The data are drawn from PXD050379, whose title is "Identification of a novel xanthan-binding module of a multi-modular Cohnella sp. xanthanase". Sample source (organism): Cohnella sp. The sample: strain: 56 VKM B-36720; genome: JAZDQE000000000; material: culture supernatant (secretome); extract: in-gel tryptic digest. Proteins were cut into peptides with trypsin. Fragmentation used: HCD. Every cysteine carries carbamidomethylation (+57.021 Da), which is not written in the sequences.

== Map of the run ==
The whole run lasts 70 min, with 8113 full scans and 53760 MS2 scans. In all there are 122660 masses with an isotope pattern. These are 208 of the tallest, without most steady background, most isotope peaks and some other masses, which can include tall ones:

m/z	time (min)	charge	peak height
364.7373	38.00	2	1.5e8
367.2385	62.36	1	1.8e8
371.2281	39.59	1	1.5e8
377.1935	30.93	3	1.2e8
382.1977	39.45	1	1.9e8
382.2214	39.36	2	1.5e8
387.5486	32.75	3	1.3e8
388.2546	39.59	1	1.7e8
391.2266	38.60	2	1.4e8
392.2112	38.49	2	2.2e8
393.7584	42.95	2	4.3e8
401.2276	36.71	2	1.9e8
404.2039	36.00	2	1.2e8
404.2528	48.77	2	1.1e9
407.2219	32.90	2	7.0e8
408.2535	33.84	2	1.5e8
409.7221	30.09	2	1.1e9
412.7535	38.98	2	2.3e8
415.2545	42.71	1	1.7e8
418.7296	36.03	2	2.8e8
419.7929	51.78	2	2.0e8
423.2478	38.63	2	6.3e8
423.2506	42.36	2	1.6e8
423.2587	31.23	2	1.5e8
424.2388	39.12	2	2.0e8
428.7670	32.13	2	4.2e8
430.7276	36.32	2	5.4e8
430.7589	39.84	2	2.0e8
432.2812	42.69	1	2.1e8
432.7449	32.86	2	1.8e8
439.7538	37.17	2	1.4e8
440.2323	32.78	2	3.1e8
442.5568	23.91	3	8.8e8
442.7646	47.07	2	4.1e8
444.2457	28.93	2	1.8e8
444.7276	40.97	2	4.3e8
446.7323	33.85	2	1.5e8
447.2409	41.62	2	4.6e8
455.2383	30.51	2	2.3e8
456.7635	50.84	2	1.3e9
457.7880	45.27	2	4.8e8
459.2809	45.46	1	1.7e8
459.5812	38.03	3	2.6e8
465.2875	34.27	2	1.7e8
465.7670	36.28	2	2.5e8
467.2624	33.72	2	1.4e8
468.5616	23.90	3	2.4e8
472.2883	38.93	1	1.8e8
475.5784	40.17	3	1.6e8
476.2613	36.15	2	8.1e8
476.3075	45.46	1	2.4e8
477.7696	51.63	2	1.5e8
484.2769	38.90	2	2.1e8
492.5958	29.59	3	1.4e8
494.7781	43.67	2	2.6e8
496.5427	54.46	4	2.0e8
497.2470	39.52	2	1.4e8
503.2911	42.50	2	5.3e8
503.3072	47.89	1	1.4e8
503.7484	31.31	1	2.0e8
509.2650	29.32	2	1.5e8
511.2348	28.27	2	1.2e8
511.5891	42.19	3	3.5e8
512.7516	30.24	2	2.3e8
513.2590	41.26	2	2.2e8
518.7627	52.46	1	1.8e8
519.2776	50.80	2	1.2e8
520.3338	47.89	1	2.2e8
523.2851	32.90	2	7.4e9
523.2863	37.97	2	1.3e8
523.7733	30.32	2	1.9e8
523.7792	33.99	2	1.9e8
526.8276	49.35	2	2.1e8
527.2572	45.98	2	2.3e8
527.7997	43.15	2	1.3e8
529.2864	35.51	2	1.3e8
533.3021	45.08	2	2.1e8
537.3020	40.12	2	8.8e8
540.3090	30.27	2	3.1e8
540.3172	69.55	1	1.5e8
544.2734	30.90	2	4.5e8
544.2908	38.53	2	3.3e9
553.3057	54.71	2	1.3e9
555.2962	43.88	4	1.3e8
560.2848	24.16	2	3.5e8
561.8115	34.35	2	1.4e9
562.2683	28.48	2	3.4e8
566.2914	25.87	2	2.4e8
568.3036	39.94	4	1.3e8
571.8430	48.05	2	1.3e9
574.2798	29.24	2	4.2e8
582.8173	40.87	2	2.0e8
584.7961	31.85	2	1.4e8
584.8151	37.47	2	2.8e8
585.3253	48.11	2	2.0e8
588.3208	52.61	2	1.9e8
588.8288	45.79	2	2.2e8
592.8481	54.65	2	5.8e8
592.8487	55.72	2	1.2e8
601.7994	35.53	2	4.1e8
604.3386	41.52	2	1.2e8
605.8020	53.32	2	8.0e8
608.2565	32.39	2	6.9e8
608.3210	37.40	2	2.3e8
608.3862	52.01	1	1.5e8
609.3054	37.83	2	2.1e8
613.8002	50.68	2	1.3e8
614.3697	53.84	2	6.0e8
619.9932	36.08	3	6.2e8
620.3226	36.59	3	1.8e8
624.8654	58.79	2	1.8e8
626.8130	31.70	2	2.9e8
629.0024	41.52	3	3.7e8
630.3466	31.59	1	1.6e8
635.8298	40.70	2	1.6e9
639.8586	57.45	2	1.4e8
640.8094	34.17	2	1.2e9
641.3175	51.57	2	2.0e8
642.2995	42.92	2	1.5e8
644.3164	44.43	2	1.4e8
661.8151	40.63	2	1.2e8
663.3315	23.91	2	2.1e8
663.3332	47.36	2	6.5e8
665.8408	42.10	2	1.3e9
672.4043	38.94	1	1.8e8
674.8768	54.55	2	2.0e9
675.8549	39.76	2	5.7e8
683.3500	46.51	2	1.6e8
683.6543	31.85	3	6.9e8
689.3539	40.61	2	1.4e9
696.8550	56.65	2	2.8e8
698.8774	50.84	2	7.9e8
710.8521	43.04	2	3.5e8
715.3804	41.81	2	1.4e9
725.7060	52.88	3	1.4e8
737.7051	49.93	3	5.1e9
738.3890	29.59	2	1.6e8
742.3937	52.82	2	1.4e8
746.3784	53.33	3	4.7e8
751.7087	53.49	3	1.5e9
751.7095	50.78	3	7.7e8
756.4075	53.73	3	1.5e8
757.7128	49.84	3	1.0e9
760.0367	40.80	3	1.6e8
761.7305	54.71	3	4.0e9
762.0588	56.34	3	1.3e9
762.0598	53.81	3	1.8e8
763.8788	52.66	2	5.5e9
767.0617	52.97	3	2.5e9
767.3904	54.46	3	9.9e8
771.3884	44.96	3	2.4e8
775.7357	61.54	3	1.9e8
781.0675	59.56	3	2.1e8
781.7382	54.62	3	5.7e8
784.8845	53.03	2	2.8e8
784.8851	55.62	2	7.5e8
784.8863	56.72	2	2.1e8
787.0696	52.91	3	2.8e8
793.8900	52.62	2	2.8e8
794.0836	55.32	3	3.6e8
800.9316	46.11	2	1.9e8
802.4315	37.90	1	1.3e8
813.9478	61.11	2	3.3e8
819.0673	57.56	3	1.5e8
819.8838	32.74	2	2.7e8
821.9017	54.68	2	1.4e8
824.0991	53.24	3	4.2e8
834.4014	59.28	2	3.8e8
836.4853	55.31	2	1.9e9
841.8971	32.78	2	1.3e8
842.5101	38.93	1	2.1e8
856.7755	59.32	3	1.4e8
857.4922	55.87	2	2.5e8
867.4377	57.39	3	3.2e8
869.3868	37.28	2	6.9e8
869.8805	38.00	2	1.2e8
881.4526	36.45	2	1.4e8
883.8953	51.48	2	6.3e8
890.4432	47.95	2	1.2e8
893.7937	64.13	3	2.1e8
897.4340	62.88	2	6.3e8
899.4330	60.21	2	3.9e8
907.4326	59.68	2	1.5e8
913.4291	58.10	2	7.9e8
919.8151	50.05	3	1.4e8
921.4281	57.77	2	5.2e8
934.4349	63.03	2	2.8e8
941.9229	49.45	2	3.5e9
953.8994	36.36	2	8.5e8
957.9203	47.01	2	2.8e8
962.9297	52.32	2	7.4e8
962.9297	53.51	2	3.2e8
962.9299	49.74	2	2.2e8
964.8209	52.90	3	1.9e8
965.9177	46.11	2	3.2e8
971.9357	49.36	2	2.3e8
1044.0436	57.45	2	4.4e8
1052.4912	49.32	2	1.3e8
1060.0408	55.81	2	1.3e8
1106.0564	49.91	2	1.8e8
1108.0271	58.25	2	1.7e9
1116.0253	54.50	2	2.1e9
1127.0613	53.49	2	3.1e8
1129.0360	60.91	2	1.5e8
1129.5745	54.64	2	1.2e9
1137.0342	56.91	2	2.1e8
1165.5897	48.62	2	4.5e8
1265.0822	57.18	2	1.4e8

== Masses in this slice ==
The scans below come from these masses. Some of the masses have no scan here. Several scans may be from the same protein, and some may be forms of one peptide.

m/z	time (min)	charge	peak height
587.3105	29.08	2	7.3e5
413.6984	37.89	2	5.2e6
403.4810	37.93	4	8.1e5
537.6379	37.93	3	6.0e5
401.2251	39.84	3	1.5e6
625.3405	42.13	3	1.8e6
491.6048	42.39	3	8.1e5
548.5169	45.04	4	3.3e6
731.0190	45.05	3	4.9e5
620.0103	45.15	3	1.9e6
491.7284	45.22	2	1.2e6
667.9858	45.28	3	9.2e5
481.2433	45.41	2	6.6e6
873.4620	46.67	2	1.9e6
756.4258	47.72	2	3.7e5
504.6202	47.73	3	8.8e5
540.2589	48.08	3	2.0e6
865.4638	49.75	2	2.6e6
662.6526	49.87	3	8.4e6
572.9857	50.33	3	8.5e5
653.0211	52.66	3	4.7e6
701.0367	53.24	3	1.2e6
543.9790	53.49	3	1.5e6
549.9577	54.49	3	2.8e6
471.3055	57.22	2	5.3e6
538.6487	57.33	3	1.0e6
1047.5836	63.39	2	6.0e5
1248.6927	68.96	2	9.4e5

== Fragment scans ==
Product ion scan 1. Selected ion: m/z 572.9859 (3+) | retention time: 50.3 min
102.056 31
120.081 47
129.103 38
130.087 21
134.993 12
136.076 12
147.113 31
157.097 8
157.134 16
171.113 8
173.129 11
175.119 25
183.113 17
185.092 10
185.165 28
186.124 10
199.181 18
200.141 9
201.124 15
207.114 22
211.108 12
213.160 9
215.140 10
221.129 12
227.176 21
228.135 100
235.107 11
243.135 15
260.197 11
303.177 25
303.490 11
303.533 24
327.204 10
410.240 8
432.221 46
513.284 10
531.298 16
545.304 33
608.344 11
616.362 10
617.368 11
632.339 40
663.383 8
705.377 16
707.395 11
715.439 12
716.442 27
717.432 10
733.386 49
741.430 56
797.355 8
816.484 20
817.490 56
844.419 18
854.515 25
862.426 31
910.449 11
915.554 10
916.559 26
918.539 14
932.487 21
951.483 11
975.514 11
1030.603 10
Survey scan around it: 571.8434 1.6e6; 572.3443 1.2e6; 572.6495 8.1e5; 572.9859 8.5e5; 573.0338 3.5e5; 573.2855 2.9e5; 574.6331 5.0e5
Annotation:
ion	m/z
y1 +R	175.12
y3 +GA	303.18
y4 +E	432.22
y5 +I	545.30
y6 +S	632.34
y7 +T	733.39
y8 +E	862.43
y9 +L	975.51
b2 +KA	200.14
b5 +IMS	531.30
b7 +PL	741.43
b8 +L	854.52
b13²⁺	707.40
y8-H2O	844.42
b2-NH3	183.11
b5-H2O	513.28
immonium E	102.06
Peptide call: KAIMSPLLETSIEGAR picked at isotope +1
Probability: 99%
Protein: Cell division protein FtsZ (ftsZ, A0ABT6TJY6, Cohnella hashimotonis)

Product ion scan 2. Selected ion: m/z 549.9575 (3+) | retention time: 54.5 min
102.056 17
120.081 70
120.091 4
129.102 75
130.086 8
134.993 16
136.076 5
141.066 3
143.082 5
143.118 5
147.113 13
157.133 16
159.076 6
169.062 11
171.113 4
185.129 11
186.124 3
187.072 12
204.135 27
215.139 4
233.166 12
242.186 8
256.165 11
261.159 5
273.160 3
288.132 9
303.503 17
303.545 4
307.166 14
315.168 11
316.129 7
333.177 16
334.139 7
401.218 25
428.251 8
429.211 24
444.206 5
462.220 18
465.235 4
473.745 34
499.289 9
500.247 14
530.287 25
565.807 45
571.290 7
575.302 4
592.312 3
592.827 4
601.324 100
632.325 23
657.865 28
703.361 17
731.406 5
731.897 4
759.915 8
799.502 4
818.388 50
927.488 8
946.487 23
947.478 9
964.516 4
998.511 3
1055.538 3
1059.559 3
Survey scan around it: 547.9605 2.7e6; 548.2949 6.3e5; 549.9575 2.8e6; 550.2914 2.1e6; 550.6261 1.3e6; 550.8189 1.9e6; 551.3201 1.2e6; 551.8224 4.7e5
Annotation:
ion	m/z
y1 +K	147.11
y2 +G	204.14
y3 +E	333.18
y4 +E	462.22
y5 +I	575.30
y6 +G	632.33
y7 +A	703.36
y8 +D	818.39
y9 +K	946.49
y9²⁺	473.75
y10 +L	1059.56
y10²⁺	530.29
y11²⁺ +A	565.81
y12²⁺ +A	601.32
y13²⁺ +I	657.87
y14²⁺ +F	731.41
y15²⁺ +G	759.92
b2 +EG	187.07
b3 +F	334.14
y1-H2O	129.10
y1-NH3	130.09
y2-H2O	186.12
y3-H2O	315.17
y4-H2O	444.21
y9-NH3²⁺	465.24
y12-H2O²⁺	592.31
b2-H2O	169.06
b3-H2O	316.13
b4-H2O	429.21
b5-H2O	500.25
b6-H2O	571.29
b9-H2O	927.49
a1	102.06
a2	159.08
internal AA	143.08
internal GI-CO	143.12
internal IA-CO	157.13
internal GI	171.11
internal IA	185.13
internal FI-CO	233.17
internal LK	242.19
internal IAA	256.17
internal FI	261.16
internal ALKD	428.25
immonium F	120.08
Peptide call: EGFIAALKDAGIEEGK
Probability: 99%
Protein: ABC transporter substrate-binding protein (KB449_26775, A0ABT6TNZ4, Cohnella hashimotonis)

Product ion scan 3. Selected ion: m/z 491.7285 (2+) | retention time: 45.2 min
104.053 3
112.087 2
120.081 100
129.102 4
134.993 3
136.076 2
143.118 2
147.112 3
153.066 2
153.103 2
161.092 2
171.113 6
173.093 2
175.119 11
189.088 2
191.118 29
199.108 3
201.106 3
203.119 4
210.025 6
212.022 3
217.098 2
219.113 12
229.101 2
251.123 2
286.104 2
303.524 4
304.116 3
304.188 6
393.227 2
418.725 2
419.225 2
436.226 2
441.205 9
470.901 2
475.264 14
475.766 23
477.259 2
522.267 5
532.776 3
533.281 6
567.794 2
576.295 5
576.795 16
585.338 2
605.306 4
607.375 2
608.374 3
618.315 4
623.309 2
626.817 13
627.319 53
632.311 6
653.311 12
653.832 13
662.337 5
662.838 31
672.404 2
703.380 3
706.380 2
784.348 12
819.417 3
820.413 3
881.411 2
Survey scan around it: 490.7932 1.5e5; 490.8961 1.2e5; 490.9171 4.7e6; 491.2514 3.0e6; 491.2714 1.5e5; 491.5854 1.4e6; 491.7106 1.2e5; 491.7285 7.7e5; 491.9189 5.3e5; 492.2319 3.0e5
Annotation:
ion	m/z
y1 +R	175.12
y3 +AF	393.23
y4 +E	522.27
y5 +M	653.31
y6 +M	784.35
y7 +P	881.41
y7²⁺	441.21
b2 +TP	199.11
a2	171.11
immonium M	104.05
immonium R-NH3	112.09
immonium F	120.08
Peptide call: TPMMEAFR
Probability: 99%
Protein: Cell division protein FtsZ (ftsZ, A0ABT6TJY6, Cohnella hashimotonis)

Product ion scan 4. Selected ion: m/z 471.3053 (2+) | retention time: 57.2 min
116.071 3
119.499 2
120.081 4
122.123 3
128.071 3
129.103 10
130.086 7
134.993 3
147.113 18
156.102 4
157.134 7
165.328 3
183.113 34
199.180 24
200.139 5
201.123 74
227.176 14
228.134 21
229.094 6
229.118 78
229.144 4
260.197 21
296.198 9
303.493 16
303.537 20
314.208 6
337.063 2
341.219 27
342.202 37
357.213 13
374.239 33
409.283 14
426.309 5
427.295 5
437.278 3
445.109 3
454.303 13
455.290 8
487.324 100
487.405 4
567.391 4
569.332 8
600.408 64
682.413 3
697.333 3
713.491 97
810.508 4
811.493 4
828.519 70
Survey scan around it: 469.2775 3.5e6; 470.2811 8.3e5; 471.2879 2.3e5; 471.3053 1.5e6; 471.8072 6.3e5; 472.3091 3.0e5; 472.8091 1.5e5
Annotation:
ion	m/z
y1 +K	147.11
y2 +L	260.20
y3 +N	374.24
y4 +L	487.32
y5 +I	600.41
y6 +L	713.49
y7 +D	828.52
b2 +LD	229.12
b3 +L	342.20
b4 +I	455.29
b6 +LN	682.41
y1-H2O	129.10
y1-NH3	130.09
y3-NH3	357.21
y7-H2O	810.51
y7-NH3	811.49
b4-H2O	437.28
a2	201.12
a3	314.21
internal LI-CO	199.18
internal LN-CO	200.14
internal LI	227.18
internal LN	228.13
internal ILN	341.22
internal LILN	454.30
Peptide call: LDLILNLK
Probability: 99%
Protein: ABC transporter substrate-binding protein (KB449_26775, A0ABT6TNZ4, Cohnella hashimotonis)

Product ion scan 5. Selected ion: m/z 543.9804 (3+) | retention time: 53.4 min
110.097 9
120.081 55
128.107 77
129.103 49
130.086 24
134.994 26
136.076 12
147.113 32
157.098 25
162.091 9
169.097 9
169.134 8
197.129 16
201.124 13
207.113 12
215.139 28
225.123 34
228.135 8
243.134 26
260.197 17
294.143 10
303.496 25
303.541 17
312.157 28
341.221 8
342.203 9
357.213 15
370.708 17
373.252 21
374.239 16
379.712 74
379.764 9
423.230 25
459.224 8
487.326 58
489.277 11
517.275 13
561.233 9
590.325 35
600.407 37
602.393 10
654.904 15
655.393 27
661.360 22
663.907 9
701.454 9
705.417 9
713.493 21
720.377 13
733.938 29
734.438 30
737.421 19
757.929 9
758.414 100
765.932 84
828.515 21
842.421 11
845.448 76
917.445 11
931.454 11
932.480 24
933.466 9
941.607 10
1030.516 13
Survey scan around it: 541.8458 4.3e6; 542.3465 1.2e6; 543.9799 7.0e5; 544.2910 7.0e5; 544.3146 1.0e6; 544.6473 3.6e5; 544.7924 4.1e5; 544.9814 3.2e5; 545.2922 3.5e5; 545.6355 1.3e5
Compared with scan 4, this peptide measures about 688.32 Da heavier. Shared peaks include scan 4's y1, y2, y3, y4, y5, y6 and y7. Shifted by that mass: that scan's b2 to 917.45 (b8 here), b3 to 1030.52 (b9 here).
Annotation:
ion	m/z
y1 +K	147.11
y2 +L	260.20
y3 +N	374.24
y4 +L	487.33
y5 +I	600.41
y6 +L	713.49
y7 +D	828.52
y8 +L	941.61
y11²⁺ +QEK	663.91
y12²⁺ +M(+15.99)	737.42
y13²⁺ +G	765.93
b2 +VG	157.10
b5 +M(+15.99)QE	561.23
b8 +KLD	917.45
b8²⁺	459.22
b9 +L	1030.52
y1-NH3	130.09
y3-NH3	357.21
y11-H2O²⁺	654.90
y11-NH3²⁺	655.39
y12-CH4SO²⁺	705.42
y13-CH4SO²⁺	733.94
a2	129.10
internal ILN	341.22
internal LDL	342.20
y13-CH4SO²⁺ isotope	734.44
Peptide call: VGM(+15.99)QEKLDLILNLK
Probability: 99%
Protein: ABC transporter substrate-binding protein (KB449_26775, A0ABT6TNZ4, Cohnella hashimotonis)

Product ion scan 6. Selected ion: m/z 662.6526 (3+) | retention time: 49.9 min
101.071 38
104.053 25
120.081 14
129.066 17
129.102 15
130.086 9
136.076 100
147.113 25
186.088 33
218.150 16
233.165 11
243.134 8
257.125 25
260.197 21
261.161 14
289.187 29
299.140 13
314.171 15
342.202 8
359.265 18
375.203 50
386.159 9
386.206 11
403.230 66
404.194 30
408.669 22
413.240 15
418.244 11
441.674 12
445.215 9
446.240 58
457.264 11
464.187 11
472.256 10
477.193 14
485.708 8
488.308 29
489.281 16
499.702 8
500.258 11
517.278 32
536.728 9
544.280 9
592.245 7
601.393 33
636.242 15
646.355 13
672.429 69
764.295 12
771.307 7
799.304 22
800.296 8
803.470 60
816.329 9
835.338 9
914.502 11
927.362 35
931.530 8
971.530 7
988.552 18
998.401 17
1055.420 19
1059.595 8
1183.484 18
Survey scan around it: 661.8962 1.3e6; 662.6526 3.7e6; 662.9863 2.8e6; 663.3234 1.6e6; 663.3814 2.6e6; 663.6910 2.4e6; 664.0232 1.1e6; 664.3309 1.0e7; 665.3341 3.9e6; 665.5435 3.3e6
Annotation:
ion	m/z
y1 +K	147.11
y2 +L	260.20
y3 +V	359.27
y5 +VE(+14.02)	601.39
y6 +A	672.43
y7 +M	803.47
y8 +Q	931.53
y9 +G	988.55
y10 +A	1059.60
b5	636.24
b6 +Y	799.30
b7 +Q	927.36
b7²⁺	464.19
b8 +A	998.40
b8²⁺	499.70
b9 +G	1055.42
b10 +Q	1183.48
b10²⁺	592.25
y1-H2O	129.10
y1-NH3	130.09
y8-NH3	914.50
y8-H2O²⁺	457.26
y9-NH3	971.53
a2	299.14
a6	771.31
internal AG	129.07
internal GQ	186.09
internal VE(+14.02)	243.13
internal QAG	257.13
internal AVE(+14.02)	314.17
internal VE(+14.02)V	342.20
internal AVE(+14.02)V	413.24
internal MAVE(+14.02)	445.22
immonium Q	101.07
immonium M	104.05
immonium Y	136.08
Peptide call: YYDHGYQAGQMAVE(+14.02)VLK
Probability: 50%
Protein: ABC transporter substrate-binding protein (KB449_26775, A0ABT6TNZ4, Cohnella hashimotonis), if the peptide is right

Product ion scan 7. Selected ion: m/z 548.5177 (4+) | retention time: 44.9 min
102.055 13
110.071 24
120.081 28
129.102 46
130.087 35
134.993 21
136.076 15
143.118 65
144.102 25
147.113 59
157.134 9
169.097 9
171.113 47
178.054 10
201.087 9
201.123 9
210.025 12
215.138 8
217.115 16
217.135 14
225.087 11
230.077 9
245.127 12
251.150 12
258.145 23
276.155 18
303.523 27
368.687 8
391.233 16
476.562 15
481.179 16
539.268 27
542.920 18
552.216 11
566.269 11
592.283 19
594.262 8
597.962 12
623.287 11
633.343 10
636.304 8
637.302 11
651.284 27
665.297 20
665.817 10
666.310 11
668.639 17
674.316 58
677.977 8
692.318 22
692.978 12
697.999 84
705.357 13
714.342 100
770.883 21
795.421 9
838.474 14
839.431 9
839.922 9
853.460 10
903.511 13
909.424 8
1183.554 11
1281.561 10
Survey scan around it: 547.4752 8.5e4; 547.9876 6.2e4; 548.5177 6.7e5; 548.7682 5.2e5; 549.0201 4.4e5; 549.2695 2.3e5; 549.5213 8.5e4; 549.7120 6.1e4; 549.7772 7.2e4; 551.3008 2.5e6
Annotation:
ion	m/z
y1 +K	147.11
y2 +E	276.16
y10	1183.55
y10²⁺	592.28
y11²⁺ +F	665.82
y12²⁺ +P	714.34
y12³⁺	476.56
y13²⁺ +L	770.88
y15³⁺ +NH	597.96
y16³⁺ +D	636.30
y17³⁺ +N	674.32
y18³⁺ +A	698.00
b2 +VA	171.11
b6	651.28
y1-H2O	129.10
y1-NH3	130.09
y2-H2O	258.15
a2	143.12
a6	623.29
internal TV	201.12
internal PF-CO	217.14
internal ND	230.08
internal PF	245.13
internal HL	251.15
internal NDNH	481.18
immonium E	102.06
immonium H	110.07
immonium F	120.08
Peptide call: VANDNHLPFFSSDRDTVEK
Probability: 99%
Protein: ABC transporter substrate-binding protein (KB449_26775, A0ABT6TNZ4, Cohnella hashimotonis)

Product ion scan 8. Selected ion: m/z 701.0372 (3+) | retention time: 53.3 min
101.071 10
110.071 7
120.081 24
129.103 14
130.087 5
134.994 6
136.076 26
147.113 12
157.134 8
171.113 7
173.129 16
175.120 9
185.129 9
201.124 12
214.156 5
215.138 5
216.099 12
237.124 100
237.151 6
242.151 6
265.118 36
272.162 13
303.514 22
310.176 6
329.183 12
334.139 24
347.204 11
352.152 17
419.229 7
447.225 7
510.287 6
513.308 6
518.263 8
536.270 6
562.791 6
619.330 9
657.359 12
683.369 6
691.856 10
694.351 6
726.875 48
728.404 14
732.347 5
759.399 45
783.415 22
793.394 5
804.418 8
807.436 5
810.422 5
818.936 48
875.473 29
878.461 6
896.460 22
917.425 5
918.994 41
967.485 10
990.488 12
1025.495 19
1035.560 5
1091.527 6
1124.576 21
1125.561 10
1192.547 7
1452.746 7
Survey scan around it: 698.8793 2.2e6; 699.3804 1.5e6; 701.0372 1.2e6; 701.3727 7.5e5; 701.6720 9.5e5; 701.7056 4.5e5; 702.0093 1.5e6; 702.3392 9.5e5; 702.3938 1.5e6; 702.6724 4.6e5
Annotation:
ion	m/z
y1 +R	175.12
y3 +AT	347.20
y7	759.40
y8 +H	896.46
y9 +E	1025.50
y10 +V	1124.58
y10²⁺	562.79
y11²⁺ +I	619.33
y12²⁺ +Q	683.37
y13 +S	1452.75
y13²⁺	726.88
y14²⁺ +I	783.42
y15²⁺ +A	818.94
y16²⁺ +I	875.47
y17²⁺ +S	918.99
b2 +TY	265.12
b3 +S	352.15
b5 +IA	536.27
y15-NH3²⁺	810.42
b3-H2O	334.14
b4-H2O	447.23
b5-H2O	518.26
a2	237.12
internal IA-CO	157.13
internal SI-CO	173.13
internal IA	185.13
internal SI	201.12
internal QI-CO	214.16
internal SQ	216.10
internal QI	242.15
internal SIA	272.16
internal ISQ	329.18
immonium Q	101.07
immonium H	110.07
immonium Y	136.08
Peptide call: TYSIAISQIVEHPSLDATR
Probability: 99%
Protein: ABC transporter substrate-binding protein (KB449_26775, A0ABT6TNZ4, Cohnella hashimotonis)

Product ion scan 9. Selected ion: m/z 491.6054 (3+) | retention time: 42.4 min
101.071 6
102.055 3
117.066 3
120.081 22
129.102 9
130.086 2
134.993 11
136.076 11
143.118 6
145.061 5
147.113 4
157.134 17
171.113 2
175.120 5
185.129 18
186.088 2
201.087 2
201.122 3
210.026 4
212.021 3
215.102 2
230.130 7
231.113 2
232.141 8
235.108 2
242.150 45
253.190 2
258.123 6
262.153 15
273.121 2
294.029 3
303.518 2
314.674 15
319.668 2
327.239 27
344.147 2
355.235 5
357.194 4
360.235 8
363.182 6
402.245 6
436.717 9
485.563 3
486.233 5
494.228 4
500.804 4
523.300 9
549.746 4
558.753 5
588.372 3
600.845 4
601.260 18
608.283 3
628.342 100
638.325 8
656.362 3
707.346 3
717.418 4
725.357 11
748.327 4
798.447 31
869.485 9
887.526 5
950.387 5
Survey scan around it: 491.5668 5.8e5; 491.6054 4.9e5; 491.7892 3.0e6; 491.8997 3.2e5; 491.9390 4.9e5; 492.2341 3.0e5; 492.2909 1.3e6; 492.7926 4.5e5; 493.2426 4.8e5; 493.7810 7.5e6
Annotation:
ion	m/z
y1 +K	147.11
y5	588.37
y6 +E	717.42
y8 +GI	887.53
y9²⁺ +L	500.80
y11²⁺ +AE	600.85
b2 +SG	145.06
b3 +Q	273.12
y1-H2O	129.10
y1-NH3	130.09
y12-NH3²⁺	656.36
a2	117.07
immonium Q	101.07
immonium E	102.06
Peptide call: SGQAELGIEALKEK
Probability: 90%
Protein: Cell division protein FtsZ (ftsZ, A0ABT6TJY6, Cohnella hashimotonis)

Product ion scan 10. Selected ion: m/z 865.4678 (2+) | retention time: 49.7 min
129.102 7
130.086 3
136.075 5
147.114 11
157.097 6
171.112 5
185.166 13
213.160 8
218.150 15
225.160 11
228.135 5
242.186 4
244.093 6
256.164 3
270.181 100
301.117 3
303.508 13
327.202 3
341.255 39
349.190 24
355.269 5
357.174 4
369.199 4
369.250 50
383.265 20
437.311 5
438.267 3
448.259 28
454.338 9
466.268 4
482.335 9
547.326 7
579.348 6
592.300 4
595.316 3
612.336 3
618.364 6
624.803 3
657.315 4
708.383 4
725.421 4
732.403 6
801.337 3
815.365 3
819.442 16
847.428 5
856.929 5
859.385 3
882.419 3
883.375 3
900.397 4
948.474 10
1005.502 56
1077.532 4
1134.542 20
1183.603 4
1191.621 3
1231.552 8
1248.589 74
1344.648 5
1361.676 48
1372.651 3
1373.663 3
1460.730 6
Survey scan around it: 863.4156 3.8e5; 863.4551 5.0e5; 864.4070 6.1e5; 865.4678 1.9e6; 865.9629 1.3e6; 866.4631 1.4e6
Annotation:
ion	m/z
y1 +K	147.11
y2 +A	218.15
y3 +M	349.19
y4 +V	448.26
y5 +V	547.33
y6 +A	618.36
y7 +N	732.40
y8 +S	819.44
y9 +E	948.47
y10 +G	1005.50
y11 +E	1134.54
y12 +N	1248.59
y12²⁺	624.80
y13 +I	1361.68
y14 +V	1460.73
b2 +VG	157.10
b3 +I	270.18
b4 +V	369.25
b5 +I	482.34
b7 +NE	725.42
b12	1183.60
y1-NH3	130.09
y12-NH3	1231.55
y13-NH3	1344.65
b6-NH3	579.35
a2	129.10
a3	242.19
a4	341.26
a5	454.34
internal GI	171.11
internal IV-CO	185.17
internal IV	213.16
internal IN	228.14
internal NE	244.09
internal NEG	301.12
internal VIN	327.20
internal INE	357.17
internal GIVI	383.27
Peptide call: VGIVINEGESNAVVMAK
Probability: 90%
Protein: ABC transporter substrate-binding protein (KB449_26775, A0ABT6TNZ4, Cohnella hashimotonis)

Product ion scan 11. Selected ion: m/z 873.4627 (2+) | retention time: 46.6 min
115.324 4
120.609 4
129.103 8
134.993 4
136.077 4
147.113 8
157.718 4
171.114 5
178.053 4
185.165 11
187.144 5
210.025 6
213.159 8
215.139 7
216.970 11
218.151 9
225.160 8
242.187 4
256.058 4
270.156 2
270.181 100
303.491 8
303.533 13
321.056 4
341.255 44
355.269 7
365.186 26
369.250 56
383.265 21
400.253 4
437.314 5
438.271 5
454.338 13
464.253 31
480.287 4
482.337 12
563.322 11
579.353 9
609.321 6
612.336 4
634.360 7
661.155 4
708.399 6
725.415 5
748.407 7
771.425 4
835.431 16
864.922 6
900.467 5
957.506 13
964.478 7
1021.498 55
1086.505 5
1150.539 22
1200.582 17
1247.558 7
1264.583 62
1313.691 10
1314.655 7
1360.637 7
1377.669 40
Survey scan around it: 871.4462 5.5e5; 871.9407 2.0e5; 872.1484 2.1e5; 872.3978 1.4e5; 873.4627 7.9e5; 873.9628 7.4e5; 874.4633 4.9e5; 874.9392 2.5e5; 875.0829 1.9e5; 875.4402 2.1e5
Against scan 10, this peptide measures about 15.99 Da heavier. Recurring here: scan 10's b3, b4, b5, b7, y1 and y2. Moved by the same mass: scan 10's y3 to 365.19, y4 to 464.25, y5 to 563.32, y6 to 634.36, y7 to 748.41.
Annotation:
ion	m/z
y1 +K	147.11
y2 +A	218.15
y3 +M(+15.99)	365.19
y4 +V	464.25
y5 +V	563.32
y6 +A	634.36
y7 +N	748.41
y8 +S	835.43
y9 +E	964.48
y10 +G	1021.50
y11 +E	1150.54
y12 +N	1264.58
y13 +I	1377.67
b3 +VGI	270.18
b4 +V	369.25
b5 +I	482.34
b7 +NE	725.42
y4-CH4SO	400.25
y10-CH4SO	957.51
y12-CH4SO	1200.58
y12-NH3	1247.56
y13-NH3	1360.64
b6-NH3	579.35
b7-NH3	708.40
a2	129.10
a3	242.19
a4	341.26
a5	454.34
internal GI	171.11
internal IV-CO	185.17
internal IV	213.16
internal GIVI	383.27
Peptide call: VGIVINEGESNAVVM(+15.99)AK
Probability: 99%
Protein: ABC transporter substrate-binding protein (KB449_26775, A0ABT6TNZ4, Cohnella hashimotonis)

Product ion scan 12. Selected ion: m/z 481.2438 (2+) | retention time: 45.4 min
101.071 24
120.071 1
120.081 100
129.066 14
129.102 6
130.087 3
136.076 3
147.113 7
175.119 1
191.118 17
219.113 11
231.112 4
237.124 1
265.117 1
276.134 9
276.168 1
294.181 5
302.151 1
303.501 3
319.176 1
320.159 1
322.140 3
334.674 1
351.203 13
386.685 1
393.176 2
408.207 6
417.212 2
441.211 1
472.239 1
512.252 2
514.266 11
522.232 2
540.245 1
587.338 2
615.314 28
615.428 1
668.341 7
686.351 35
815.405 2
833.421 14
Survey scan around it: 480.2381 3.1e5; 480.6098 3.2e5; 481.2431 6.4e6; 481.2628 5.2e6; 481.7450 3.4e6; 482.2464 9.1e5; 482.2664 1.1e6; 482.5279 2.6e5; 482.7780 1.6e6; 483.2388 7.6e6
Annotation:
ion	m/z
y1 +K	147.11
y2 +F	294.18
y3 +G	351.20
y4 +Y	514.27
y5 +T	615.31
y6 +A	686.35
y7 +F	833.42
y7²⁺	417.21
b2 +GA	129.07
b3 +F	276.13
y1-H2O	129.10
y1-NH3	130.09
y6-H2O	668.34
y6-H2O²⁺	334.67
y7-H2O	815.41
y7-H2O²⁺	408.21
a2	101.07
precursor-H2O²⁺	472.24
internal AF-CO	191.12
internal AF	219.11
internal TY-CO	237.12
internal TY	265.12
internal FAT-H2O	302.15
internal FAT	320.16
internal TYG	322.14
internal ATYG	393.18
immonium F	120.08
immonium Y	136.08
Peptide call: GAFATYGFK
Probability: 99%
Protein: ABC transporter substrate-binding protein (KB449_26775, A0ABT6TNZ4, Cohnella hashimotonis)

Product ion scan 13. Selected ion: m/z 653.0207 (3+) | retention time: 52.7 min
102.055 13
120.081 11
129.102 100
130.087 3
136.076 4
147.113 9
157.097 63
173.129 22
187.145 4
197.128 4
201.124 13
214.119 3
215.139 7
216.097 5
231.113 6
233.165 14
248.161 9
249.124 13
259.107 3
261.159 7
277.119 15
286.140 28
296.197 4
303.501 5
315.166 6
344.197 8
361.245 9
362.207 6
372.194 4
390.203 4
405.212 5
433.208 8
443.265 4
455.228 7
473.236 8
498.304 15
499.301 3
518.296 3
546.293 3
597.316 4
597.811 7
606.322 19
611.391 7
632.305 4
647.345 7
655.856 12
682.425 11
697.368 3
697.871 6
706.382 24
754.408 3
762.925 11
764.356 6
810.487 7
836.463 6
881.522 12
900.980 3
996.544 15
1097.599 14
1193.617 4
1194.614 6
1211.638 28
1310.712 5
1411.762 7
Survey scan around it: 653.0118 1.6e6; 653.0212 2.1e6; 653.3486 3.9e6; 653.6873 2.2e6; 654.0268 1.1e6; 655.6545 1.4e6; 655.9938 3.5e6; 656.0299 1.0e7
Annotation:
ion	m/z
y1 +K	147.11
y2 +T	248.16
y3 +L	361.25
y4 +H	498.30
y5 +L	611.39
y6 +A	682.43
y7 +Q	810.49
y8 +A	881.52
y9 +D	996.54
y10 +T	1097.60
y11 +N	1211.64
y11²⁺	606.32
y12 +V	1310.71
y12²⁺	655.86
y13 +T	1411.76
y13²⁺	706.38
y14²⁺ +I	762.93
y15²⁺ +F	836.46
y16²⁺ +E	900.98
b2 +GV	157.10
b3 +E	286.14
b4 +F	433.21
b5 +I	546.29
b6 +T	647.35
y1-NH3	130.09
y11-H2O	1193.62
y11-NH3	1194.61
y11-H2O²⁺	597.32
y11-NH3²⁺	597.81
y13-H2O²⁺	697.37
y13-NH3²⁺	697.87
y14-NH3²⁺	754.41
a2	129.10
a4	405.21
a5	518.30
internal TV-CO	173.13
internal IT-CO	187.15
internal IT-H2O	197.13
internal TV	201.12
internal VN	214.12
internal IT	215.14
internal NT	216.10
internal FI-CO	233.17
internal EF-CO	249.12
internal EF-H2O	259.11
internal FI	261.16
internal EF	277.12
internal TVN	315.17
internal FIT-H2O	344.20
internal FIT	362.21
internal EFI-H2O	372.19
internal EFI	390.20
immonium E	102.06
immonium F	120.08
Peptide call: GVEFITVNTDAQALHLTK
Probability: 99%
Protein: Cell division protein FtsZ (ftsZ, A0ABT6TJY6, Cohnella hashimotonis)

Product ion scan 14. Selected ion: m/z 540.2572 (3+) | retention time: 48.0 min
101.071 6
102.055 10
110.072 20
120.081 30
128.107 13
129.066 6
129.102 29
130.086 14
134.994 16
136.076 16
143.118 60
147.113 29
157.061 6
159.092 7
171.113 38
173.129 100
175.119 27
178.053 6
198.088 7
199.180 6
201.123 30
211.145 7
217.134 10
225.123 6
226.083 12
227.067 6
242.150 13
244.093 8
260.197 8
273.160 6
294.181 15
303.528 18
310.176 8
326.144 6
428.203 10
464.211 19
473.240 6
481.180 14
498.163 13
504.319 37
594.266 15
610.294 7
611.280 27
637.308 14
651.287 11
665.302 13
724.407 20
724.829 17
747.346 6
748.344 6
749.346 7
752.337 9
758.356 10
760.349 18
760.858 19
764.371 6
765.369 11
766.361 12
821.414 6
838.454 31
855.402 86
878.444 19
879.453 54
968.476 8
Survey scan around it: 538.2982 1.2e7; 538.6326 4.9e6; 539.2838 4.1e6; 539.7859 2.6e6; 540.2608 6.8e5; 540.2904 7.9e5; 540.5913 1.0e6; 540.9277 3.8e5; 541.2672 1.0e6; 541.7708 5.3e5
Relative to scan 7, this peptide measures about 572.29 Da lighter. Shared peaks include scan 7's b2 and b6. Moved by the same mass, divided by the ion's charge: scan 7's y12²⁺ to 428.20 (y7²⁺ here).
Annotation:
ion	m/z
y1 +R	175.12
y4 +SSD	464.21
y5 +F	611.28
y6 +F	758.36
y7 +P	855.40
y7²⁺	428.20
y8 +L	968.48
y10²⁺ +NH	610.29
y12²⁺ +ND	724.83
y13²⁺ +A	760.35
b2 +VA	171.11
b6	651.29
b6²⁺	326.14
b7 +L	764.37
b12²⁺	665.30
b7-NH3	747.35
a2	143.12
internal NDNH	481.18
immonium H	110.07
immonium F	120.08
Peptide call: VANDNHLPFFSSDR
Probability: 99%
Protein: ABC transporter substrate-binding protein (KB449_26775, A0ABT6TNZ4, Cohnella hashimotonis)

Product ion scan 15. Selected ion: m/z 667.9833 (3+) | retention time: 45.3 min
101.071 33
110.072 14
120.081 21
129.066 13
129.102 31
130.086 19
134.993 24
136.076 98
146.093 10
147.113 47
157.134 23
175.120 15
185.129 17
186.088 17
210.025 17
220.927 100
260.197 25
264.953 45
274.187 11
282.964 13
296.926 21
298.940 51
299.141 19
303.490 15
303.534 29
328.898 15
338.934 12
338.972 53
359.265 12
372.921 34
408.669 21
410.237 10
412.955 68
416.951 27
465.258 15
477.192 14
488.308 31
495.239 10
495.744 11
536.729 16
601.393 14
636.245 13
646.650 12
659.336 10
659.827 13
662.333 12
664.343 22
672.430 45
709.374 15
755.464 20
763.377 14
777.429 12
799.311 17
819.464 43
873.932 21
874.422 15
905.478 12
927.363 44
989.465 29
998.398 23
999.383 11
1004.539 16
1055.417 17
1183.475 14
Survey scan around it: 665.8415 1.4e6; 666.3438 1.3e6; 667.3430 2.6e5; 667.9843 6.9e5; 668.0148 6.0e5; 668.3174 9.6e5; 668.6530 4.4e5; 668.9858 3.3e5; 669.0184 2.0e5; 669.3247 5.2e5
Annotation:
ion	m/z
y1 +K	147.11
y2 +L	260.20
y3 +V	359.27
y5 +VE(+14.02)	601.39
y6 +A	672.43
y7 +M(+15.99)	819.46
y7²⁺	410.24
y9 +GQ	1004.54
b5	636.25
b6 +Y	799.31
b7 +Q	927.36
b8 +A	998.40
b9 +G	1055.42
b10 +Q	1183.48
y1-H2O	129.10
y1-NH3	130.09
y7-CH4SO	755.46
y8-H2O²⁺	465.26
a2	299.14
precursor-CH4SO³⁺	646.65
immonium Q	101.07
immonium H	110.07
immonium Y	136.08
Peptide call: YYDHGYQAGQM(+15.99)AVE(+14.02)VLK
Probability: 55%
Protein: ABC transporter substrate-binding protein (KB449_26775, A0ABT6TNZ4, Cohnella hashimotonis), if the peptide is right

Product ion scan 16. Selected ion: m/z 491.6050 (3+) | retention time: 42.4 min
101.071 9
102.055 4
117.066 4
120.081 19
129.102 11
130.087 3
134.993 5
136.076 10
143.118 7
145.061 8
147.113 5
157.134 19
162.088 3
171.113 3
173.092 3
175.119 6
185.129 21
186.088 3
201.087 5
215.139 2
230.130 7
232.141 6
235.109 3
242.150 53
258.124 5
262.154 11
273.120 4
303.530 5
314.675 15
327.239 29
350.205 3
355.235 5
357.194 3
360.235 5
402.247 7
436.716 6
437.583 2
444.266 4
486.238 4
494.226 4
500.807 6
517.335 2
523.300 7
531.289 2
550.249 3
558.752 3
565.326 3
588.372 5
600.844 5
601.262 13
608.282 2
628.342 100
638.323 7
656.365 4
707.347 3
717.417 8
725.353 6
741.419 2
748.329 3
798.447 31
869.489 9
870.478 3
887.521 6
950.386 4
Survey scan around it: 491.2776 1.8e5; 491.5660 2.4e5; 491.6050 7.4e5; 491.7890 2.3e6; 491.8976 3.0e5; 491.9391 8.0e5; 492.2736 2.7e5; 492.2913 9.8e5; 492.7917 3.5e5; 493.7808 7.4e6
The same precursor as scan 9 and at about the same time. Shared peaks include scan 9's b2, b3, y1, y5, y6, y8, y9²⁺ and y11²⁺.
Annotation:
ion	m/z
y1 +K	147.11
y4 +LKE	517.34
y5 +A	588.37
y6 +E	717.42
y8 +GI	887.52
y8²⁺	444.27
y9²⁺ +L	500.81
y10²⁺ +E	565.33
y11²⁺ +A	600.84
b2 +SG	145.06
b3 +Q	273.12
y1-H2O	129.10
y1-NH3	130.09
y6-H2O²⁺	350.21
y12-NH3²⁺	656.37
a2	117.07
immonium Q	101.07
immonium E	102.06
Peptide call: SGQAELGIEALKEK
Probability: 90%
Protein: Cell division protein FtsZ (ftsZ, A0ABT6TJY6, Cohnella hashimotonis)

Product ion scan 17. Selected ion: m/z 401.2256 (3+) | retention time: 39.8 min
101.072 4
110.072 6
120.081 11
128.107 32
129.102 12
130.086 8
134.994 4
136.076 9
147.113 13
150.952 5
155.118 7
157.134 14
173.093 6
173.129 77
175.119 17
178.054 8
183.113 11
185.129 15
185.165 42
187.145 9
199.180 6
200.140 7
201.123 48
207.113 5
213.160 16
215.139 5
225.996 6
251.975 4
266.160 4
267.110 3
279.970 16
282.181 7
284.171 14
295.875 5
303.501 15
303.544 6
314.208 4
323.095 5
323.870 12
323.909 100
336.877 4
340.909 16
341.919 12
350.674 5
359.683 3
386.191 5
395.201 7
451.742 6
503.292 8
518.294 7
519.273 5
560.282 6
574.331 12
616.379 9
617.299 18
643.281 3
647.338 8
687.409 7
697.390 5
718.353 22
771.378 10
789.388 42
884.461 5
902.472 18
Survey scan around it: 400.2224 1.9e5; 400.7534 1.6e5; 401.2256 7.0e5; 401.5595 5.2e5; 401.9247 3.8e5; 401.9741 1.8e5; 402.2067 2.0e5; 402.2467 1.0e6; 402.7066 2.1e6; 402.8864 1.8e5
Annotation:
ion	m/z
y1 +K	147.11
y2 +H	284.17
y3²⁺ +E	207.11
y4 +F	560.28
y5 +G	617.30
y6 +T	718.35
y6²⁺	359.68
y7 +A	789.39
y7²⁺	395.20
y8 +I	902.47
y8²⁺	451.74
b2 +VT	201.12
y1-H2O	129.10
y1-NH3	130.09
y2-H2O	266.16
y6-H2O²⁺	350.67
y7-H2O	771.38
y7-H2O²⁺	386.19
y8-H2O	884.46
b2-H2O	183.11
b3-H2O	282.18
b10-H2O²⁺	519.27
a2	173.13
internal IA-CO	157.13
internal AT	173.09
internal IA	185.13
internal VI-CO	185.17
internal VI	213.16
internal EH	267.11
internal TVI	314.21
immonium H	110.07
immonium F	120.08
Peptide call: VTVIATGFEHK
Probability: 99%
Protein: Cell division protein FtsZ (ftsZ, A0ABT6TJY6, Cohnella hashimotonis)

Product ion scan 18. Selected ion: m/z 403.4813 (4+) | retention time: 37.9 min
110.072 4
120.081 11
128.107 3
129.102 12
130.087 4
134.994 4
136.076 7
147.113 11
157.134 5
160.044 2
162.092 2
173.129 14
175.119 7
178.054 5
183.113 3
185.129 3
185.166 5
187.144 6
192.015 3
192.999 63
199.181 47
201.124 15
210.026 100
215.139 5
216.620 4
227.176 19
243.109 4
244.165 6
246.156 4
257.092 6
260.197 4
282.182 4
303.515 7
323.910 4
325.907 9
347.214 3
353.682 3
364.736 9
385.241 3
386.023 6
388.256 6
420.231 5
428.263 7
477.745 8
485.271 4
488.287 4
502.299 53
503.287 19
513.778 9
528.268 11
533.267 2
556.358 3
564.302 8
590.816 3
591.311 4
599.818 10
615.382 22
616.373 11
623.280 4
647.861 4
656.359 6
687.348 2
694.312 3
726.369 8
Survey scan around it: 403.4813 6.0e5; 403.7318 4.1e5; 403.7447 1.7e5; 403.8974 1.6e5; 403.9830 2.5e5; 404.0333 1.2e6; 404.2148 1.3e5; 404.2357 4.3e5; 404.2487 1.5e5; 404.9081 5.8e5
Compared with scan 17, this peptide measures about 409.24 Da heavier. Recurring here: that scan's b2. Shifted by that mass, divided by the ion's charge: that scan's y1 to 556.36 (y5 here), y6²⁺ to 564.30 (y10²⁺ here), y7²⁺ to 599.82 (y11²⁺ here), y8²⁺ to 656.36 (y12²⁺ here).
Annotation:
ion	m/z
y1 +R	175.12
y4 +GPV	428.26
y5 +K	556.36
y6²⁺ +H	347.21
y8²⁺ +FE	485.27
y9²⁺ +G	513.78
y10²⁺ +T	564.30
y11²⁺ +A	599.82
y12²⁺ +I	656.36
b2 +VT	201.12
y11-H2O²⁺	590.82
y11-NH3²⁺	591.31
b2-H2O	183.11
b3-H2O	282.18
a2	173.13
immonium H	110.07
immonium F	120.08
Peptide call: VTVIATGFEHKGPVR
Probability: 99%
Protein: Cell division protein FtsZ (ftsZ, A0ABT6TJY6, Cohnella hashimotonis)

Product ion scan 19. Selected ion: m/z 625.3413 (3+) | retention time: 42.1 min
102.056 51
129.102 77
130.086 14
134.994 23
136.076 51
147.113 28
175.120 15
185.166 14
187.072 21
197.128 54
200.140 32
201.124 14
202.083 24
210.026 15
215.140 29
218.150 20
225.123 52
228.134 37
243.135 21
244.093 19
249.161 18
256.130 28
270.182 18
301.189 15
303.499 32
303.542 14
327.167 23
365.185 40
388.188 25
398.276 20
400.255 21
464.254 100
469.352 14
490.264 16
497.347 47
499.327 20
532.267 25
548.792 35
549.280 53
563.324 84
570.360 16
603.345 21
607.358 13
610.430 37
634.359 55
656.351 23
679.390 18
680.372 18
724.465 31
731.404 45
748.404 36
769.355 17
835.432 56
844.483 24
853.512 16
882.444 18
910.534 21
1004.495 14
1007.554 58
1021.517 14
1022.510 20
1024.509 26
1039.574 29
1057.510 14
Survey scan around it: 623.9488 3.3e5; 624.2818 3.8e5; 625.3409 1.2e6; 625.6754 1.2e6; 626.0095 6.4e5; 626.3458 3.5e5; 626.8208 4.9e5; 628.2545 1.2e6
Against scan 11, the neutral mass is about 128.09 Da heavier. Shared peaks include scan 11's y1, y2, y3, y4, y5, y6, y7 and y8. Moved by the same mass: scan 11's b3 to 398.28 (b4 here), b4 to 497.35 (b5 here), b5 to 610.43 (b6 here), b7 to 853.51 (b8 here).
Annotation:
ion	m/z
y1 +K	147.11
y2 +A	218.15
y3 +M(+15.99)	365.19
y4 +V	464.25
y5 +V	563.32
y6 +A	634.36
y7 +N	748.40
y8 +S	835.43
b4	398.28
b5 +V	497.35
b6 +I	610.43
b7 +N	724.47
b8 +E	853.51
b9 +G	910.53
b10 +E	1039.57
b13²⁺ +SNA	656.35
y1-H2O	129.10
y1-NH3	130.09
y2-H2O	200.14
y2-NH3	201.12
y3-CH4SO	301.19
y4-CH4SO	400.26
y5-CH4SO	499.33
y6-CH4SO	570.36
a5	469.35
internal VGI	270.18
immonium E	102.06
Peptide call: KVGIVINEGESNAVVM(+15.99)AK
Probability: 99%
Protein: ABC transporter substrate-binding protein (KB449_26775, A0ABT6TNZ4, Cohnella hashimotonis)

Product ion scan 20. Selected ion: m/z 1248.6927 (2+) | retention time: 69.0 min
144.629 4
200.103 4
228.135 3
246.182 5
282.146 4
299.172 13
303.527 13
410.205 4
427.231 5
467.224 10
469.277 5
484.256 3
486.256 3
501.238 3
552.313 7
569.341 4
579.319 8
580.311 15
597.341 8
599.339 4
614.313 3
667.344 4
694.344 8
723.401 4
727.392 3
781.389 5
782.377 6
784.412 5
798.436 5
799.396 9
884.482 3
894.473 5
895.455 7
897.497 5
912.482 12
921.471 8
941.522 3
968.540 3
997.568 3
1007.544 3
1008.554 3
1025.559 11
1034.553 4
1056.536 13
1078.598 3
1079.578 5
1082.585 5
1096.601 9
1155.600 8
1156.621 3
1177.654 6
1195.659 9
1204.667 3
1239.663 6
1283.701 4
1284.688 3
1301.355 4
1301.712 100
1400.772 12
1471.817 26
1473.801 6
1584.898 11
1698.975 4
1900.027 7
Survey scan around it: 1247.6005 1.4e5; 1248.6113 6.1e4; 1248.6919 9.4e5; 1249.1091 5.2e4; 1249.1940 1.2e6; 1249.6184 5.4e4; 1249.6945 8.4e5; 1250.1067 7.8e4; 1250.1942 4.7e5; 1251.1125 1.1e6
Annotation:
ion	m/z
y2 +VK	246.18
y5 +FAD	579.32
y6 +D	694.34
y8 +NL	921.47
y9 +I	1034.55
y11 +GL	1204.67
y12 +P	1301.71
y13 +V	1400.77
y14 +A	1471.82
y15 +I	1584.90
y18 +SDL	1900.03
b2 +QA	200.10
b3 +V	299.17
b4 +Q	427.23
b5 +G	484.26
b6 +I	597.34
b8 +SD	799.40
b9 +L	912.48
b10 +I	1025.56
b11 +A	1096.60
b12 +V	1195.66
y12-H2O	1283.70
y12-NH3	1284.69
y18-H2O²⁺	941.52
b3-NH3	282.15
b4-NH3	410.21
b5-NH3	467.22
b6-NH3	580.31
b7-NH3	667.34
b8-H2O	781.39
b8-NH3	782.38
b9-H2O	894.47
b9-NH3	895.46
b10-H2O	1007.54
b11-H2O	1078.60
b11-NH3	1079.58
b12-H2O	1177.65
a6	569.34
a9	884.48
a10	997.57
internal VQ	228.14
b10-H2O isotope	1008.55
Peptide call: QAVQGISDLIAVPGLINLDFADVK
Probability: 99%
Protein: Cell division protein FtsZ (ftsZ, A0ABT6TJY6, Cohnella hashimotonis)

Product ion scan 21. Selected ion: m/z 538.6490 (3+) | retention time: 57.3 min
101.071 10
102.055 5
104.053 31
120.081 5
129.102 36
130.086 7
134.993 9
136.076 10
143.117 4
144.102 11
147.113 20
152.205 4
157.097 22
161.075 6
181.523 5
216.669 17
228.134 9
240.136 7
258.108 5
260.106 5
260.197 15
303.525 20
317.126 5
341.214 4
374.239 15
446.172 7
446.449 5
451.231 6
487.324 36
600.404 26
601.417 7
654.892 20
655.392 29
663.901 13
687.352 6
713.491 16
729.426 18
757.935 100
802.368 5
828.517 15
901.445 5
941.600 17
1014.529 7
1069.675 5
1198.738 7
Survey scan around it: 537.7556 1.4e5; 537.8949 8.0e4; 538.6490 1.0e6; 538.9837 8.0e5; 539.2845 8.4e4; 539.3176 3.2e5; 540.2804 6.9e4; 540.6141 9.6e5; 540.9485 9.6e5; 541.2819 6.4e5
Relative to scan 5, this peptide measures about 15.99 Da lighter. Shared peaks include that scan's y2, y3, y4, y5, y6, y7, y8 and y11²⁺. Moved by the same mass, divided by the ion's charge: that scan's b8 to 901.45, b8²⁺ to 451.23, b9 to 1014.53, y12²⁺ to 729.43, y13²⁺ to 757.94.
Annotation:
ion	m/z
y1 +K	147.11
y2 +L	260.20
y3 +N	374.24
y4 +L	487.32
y5 +I	600.40
y6 +L	713.49
y7 +D	828.52
y8 +L	941.60
y10 +EK	1198.74
y11²⁺ +Q	663.90
y12²⁺ +M	729.43
y13²⁺ +G	757.94
b2 +VG	157.10
b8	901.45
b8²⁺	451.23
b9 +L	1014.53
y1-NH3	130.09
y11-H2O²⁺	654.89
y11-NH3²⁺	655.39
a2	129.10
internal LN	228.13
internal QE	258.11
internal MQ	260.11
internal GMQ	317.13
internal GMQE	446.17
immonium Q	101.07
immonium E	102.06
immonium M	104.05
Peptide call: VGMQEKLDLILNLK
Probability: 99%
Protein: ABC transporter substrate-binding protein (KB449_26775, A0ABT6TNZ4, Cohnella hashimotonis)

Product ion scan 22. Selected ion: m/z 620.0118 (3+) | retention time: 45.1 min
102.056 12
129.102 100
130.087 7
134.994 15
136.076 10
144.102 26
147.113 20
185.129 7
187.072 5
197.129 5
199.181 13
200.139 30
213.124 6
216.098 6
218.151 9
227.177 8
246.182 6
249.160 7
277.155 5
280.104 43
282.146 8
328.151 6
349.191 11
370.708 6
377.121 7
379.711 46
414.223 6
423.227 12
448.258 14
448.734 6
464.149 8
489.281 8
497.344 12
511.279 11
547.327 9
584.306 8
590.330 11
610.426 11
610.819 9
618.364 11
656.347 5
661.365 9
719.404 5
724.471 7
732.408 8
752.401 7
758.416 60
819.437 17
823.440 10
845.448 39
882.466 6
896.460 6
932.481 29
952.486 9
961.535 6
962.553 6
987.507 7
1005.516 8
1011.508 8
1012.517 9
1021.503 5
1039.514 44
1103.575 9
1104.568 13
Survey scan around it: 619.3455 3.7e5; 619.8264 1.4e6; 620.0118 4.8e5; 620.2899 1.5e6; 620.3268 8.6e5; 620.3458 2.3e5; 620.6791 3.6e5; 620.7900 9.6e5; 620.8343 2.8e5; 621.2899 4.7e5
Relative to scan 19, this peptide measures about 15.99 Da lighter. Recurring here: that scan's b5, b6, b7, b13²⁺, y1 and y2. Moved by the same mass: that scan's y3 to 349.19, y4 to 448.26, y5 to 547.33, y6 to 618.36, y7 to 732.41.
Annotation:
ion	m/z
y1 +K	147.11
y2 +A	218.15
y3 +M	349.19
y4 +V	448.26
y5 +V	547.33
y6 +A	618.36
y7 +N	732.41
y8 +S	819.44
b5	497.34
b6 +I	610.43
b7 +N	724.47
b13²⁺	656.35
y1-H2O	129.10
y1-NH3	130.09
y2-H2O	200.14
immonium E	102.06
Peptide call: KVGIVINEGESNAVVMAK
Probability: 99%
Protein: ABC transporter substrate-binding protein (KB449_26775, A0ABT6TNZ4, Cohnella hashimotonis)

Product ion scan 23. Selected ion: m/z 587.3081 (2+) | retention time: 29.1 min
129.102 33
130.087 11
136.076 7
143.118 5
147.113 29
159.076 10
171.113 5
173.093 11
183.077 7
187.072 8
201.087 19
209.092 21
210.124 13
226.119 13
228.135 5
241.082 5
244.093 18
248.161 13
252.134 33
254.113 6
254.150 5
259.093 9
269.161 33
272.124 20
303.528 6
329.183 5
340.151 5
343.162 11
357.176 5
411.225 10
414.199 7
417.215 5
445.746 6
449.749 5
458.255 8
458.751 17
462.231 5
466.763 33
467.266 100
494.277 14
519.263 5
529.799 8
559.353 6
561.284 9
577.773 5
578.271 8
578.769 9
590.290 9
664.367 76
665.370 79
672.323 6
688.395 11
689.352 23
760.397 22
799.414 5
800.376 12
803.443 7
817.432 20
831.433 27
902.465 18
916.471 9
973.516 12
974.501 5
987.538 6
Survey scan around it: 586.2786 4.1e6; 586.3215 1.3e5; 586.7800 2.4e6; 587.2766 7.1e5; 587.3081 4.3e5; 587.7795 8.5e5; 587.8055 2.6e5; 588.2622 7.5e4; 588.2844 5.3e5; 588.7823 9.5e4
Annotation:
ion	m/z
y1 +K	147.11
y5	559.35
y6 +E	688.40
y7 +E	817.43
y9 +GI	987.54
y9²⁺	494.28
y10²⁺ +A	529.80
b2 +DA	187.07
b3 +G	244.09
b4 +I	357.18
b8	800.38
y1-H2O	129.10
y1-NH3	130.09
a2	159.08
a4	329.18
Peptide call: DAGIEEGKNLK
Probability: 99%
Protein: ABC transporter substrate-binding protein (KB449_26775, A0ABT6TNZ4, Cohnella hashimotonis)

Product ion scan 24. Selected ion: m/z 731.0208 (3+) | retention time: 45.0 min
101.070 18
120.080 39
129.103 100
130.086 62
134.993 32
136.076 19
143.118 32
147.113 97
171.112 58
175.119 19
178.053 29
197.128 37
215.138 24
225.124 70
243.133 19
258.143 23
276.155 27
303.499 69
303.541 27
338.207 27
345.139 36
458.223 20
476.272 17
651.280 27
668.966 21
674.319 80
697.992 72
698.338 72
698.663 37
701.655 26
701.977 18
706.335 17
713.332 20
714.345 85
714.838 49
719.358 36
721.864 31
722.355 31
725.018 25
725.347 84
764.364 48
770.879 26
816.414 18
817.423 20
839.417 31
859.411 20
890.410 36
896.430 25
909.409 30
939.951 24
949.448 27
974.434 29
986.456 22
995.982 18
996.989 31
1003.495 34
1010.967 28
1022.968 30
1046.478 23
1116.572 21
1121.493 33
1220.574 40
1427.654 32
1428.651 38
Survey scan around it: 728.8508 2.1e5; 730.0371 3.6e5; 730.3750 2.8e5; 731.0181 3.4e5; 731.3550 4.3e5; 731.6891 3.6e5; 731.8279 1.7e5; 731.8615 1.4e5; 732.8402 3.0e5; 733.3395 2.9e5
Same neutral mass as scan 7, at another charge and at about the same time. Recurring here: scan 7's b2, b6, y1, y2, y12²⁺, y13²⁺ and y18³⁺.
Annotation:
ion	m/z
y1 +K	147.11
y2 +E	276.16
y4 +TV	476.27
y8	949.45
y12	1427.65
y12²⁺	714.35
y13²⁺ +L	770.88
y14²⁺ +H	839.42
y15²⁺ +N	896.43
y17²⁺ +ND	1010.97
y18²⁺ +A	1046.48
y18³⁺	697.99
b2 +VA	171.11
b6	651.28
b7 +L	764.36
b18²⁺	1022.97
y1-H2O	129.10
y1-NH3	130.09
y2-H2O	258.14
a2	143.12
precursor-H2O³⁺	725.02
precursor-NH3³⁺	725.35
immonium F	120.08
y12 isotope	1428.65
Peptide call: VANDNHLPFFSSDRDTVEK
Probability: 99%
Protein: ABC transporter substrate-binding protein (KB449_26775, A0ABT6TNZ4, Cohnella hashimotonis)

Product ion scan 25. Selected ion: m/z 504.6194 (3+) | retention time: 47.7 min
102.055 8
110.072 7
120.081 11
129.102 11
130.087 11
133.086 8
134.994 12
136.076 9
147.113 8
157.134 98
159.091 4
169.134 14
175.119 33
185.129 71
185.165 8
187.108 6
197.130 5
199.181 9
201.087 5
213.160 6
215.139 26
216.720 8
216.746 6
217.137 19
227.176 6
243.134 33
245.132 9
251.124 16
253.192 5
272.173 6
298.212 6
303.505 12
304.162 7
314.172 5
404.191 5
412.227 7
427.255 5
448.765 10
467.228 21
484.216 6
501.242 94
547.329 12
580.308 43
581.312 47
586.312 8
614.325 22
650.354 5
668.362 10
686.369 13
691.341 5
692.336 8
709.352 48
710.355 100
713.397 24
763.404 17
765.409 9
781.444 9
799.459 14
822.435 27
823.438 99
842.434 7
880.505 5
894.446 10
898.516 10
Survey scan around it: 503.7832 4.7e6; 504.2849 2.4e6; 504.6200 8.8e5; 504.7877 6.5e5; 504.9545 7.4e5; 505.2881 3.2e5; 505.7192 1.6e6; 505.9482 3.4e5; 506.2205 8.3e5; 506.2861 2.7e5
Annotation:
ion	m/z
y1 +R	175.12
y3 +ND	404.19
y4 +P	501.24
y4²⁺	251.12
y5 +I	614.33
y6 +V	713.40
b6	686.37
b7 +I	799.46
b8 +V	898.52
y4-NH3	484.22
b6-H2O	668.36
b7-H2O	781.44
b8-H2O	880.51
a1	102.06
Peptide call: EKVDTLIVIPNDR
Probability: 99%
Protein: Cell division protein FtsZ (ftsZ, A0ABT6TJY6, Cohnella hashimotonis)

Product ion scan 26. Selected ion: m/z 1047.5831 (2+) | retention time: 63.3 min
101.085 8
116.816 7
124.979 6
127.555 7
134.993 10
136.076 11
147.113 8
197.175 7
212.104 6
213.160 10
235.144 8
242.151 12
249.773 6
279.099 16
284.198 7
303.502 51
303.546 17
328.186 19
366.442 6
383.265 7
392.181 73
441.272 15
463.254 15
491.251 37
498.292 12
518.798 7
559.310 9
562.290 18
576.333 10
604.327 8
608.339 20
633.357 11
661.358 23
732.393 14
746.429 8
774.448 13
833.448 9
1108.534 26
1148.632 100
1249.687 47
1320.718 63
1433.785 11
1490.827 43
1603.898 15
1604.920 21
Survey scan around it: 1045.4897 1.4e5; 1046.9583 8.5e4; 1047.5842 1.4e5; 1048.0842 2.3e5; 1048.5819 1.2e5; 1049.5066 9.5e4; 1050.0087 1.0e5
Annotation:
ion	m/z
y1 +K	147.11
y5	608.34
y11	1148.63
y12 +T	1249.69
y13 +A	1320.72
y14 +I	1433.79
y15 +G	1490.83
y16 +L	1603.90
b2 +YD	279.10
b3 +L	392.18
b4 +V	491.25
b5 +L	604.33
b6 +G	661.36
b7 +I	774.45
a4	463.25
internal LV	213.16
internal GIA	242.15
internal LGI	284.20
internal DLV	328.19
internal LVLG	383.27
internal DLVL	441.27
immonium Y	136.08
Peptide call: YDLVLGIATPSATALAQYVK
Probability: 99%
Protein: ABC transporter substrate-binding protein (KB449_26775, A0ABT6TNZ4, Cohnella hashimotonis)

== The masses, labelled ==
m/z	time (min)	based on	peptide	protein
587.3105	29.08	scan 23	DAGIEEGKNLK	ABC transporter substrate-binding protein (A0ABT6TNZ4)
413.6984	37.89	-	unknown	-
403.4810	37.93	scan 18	VTVIATGFEHKGPVR	ftsZ
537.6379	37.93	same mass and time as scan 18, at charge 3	VTVIATGFEHKGPVR	ftsZ
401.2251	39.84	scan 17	VTVIATGFEHK	ftsZ
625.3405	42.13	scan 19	KVGIVINEGESNAVVM(+15.99)AK	ABC transporter substrate-binding protein (A0ABT6TNZ4)
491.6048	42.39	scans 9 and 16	SGQAELGIEALKEK	ftsZ
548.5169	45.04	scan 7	VANDNHLPFFSSDRDTVEK	ABC transporter substrate-binding protein (A0ABT6TNZ4)
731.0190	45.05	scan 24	VANDNHLPFFSSDRDTVEK	ABC transporter substrate-binding protein (A0ABT6TNZ4)
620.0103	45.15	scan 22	KVGIVINEGESNAVVMAK	ABC transporter substrate-binding protein (A0ABT6TNZ4)
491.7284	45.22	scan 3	TPMMEAFR	ftsZ
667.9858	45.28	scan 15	YYDHGYQAGQM(+15.99)AVE(+14.02)VLK (uncertain)	ABC transporter substrate-binding protein (A0ABT6TNZ4), if the peptide is right
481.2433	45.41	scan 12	GAFATYGFK	ABC transporter substrate-binding protein (A0ABT6TNZ4)
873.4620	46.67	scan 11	VGIVINEGESNAVVM(+15.99)AK	ABC transporter substrate-binding protein (A0ABT6TNZ4)
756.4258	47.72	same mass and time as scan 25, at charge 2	EKVDTLIVIPNDR	ftsZ
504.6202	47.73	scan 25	EKVDTLIVIPNDR	ftsZ
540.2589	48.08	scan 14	VANDNHLPFFSSDR	ABC transporter substrate-binding protein (A0ABT6TNZ4)
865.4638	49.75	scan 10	VGIVINEGESNAVVMAK	ABC transporter substrate-binding protein (A0ABT6TNZ4)
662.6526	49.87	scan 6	YYDHGYQAGQMAVE(+14.02)VLK (uncertain)	ABC transporter substrate-binding protein (A0ABT6TNZ4), if the peptide is right
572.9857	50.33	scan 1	KAIMSPLLETSIEGAR picked at isotope +1	ftsZ
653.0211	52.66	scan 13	GVEFITVNTDAQALHLTK	ftsZ
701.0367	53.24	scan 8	TYSIAISQIVEHPSLDATR	ABC transporter substrate-binding protein (A0ABT6TNZ4)
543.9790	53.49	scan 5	VGM(+15.99)QEKLDLILNLK	ABC transporter substrate-binding protein (A0ABT6TNZ4)
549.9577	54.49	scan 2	EGFIAALKDAGIEEGK	ABC transporter substrate-binding protein (A0ABT6TNZ4)
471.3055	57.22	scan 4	LDLILNLK	ABC transporter substrate-binding protein (A0ABT6TNZ4)
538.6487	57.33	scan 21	VGMQEKLDLILNLK	ABC transporter substrate-binding protein (A0ABT6TNZ4)
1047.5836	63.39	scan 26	YDLVLGIATPSATALAQYVK	ABC transporter substrate-binding protein (A0ABT6TNZ4)
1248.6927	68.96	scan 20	QAVQGISDLIAVPGLINLDFADVK	ftsZ

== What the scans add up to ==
- Scans 1, 3, 9, 13, 16, 17, 18, 20 and 25: 8 peptides of Cell division protein FtsZ (ftsZ, A0ABT6TJY6, Cohnella hashimotonis). These scans cover residues 37-54, 144-168, 177-184, 192-215, 243-258 and 308-322 of its 377 residues.
- Scans 2, 4, 5, 7, 8, 10, 11, 12, 14, 19, 21, 22, 23, 24 and 26: 11 peptides of ABC transporter substrate-binding protein (KB449_26775, A0ABT6TNZ4, Cohnella hashimotonis). These scans cover residues 56-93, 118-137, 192-209, 265-292 and 319-332 of its 358 residues. Scans 6 and 15 may belong here too.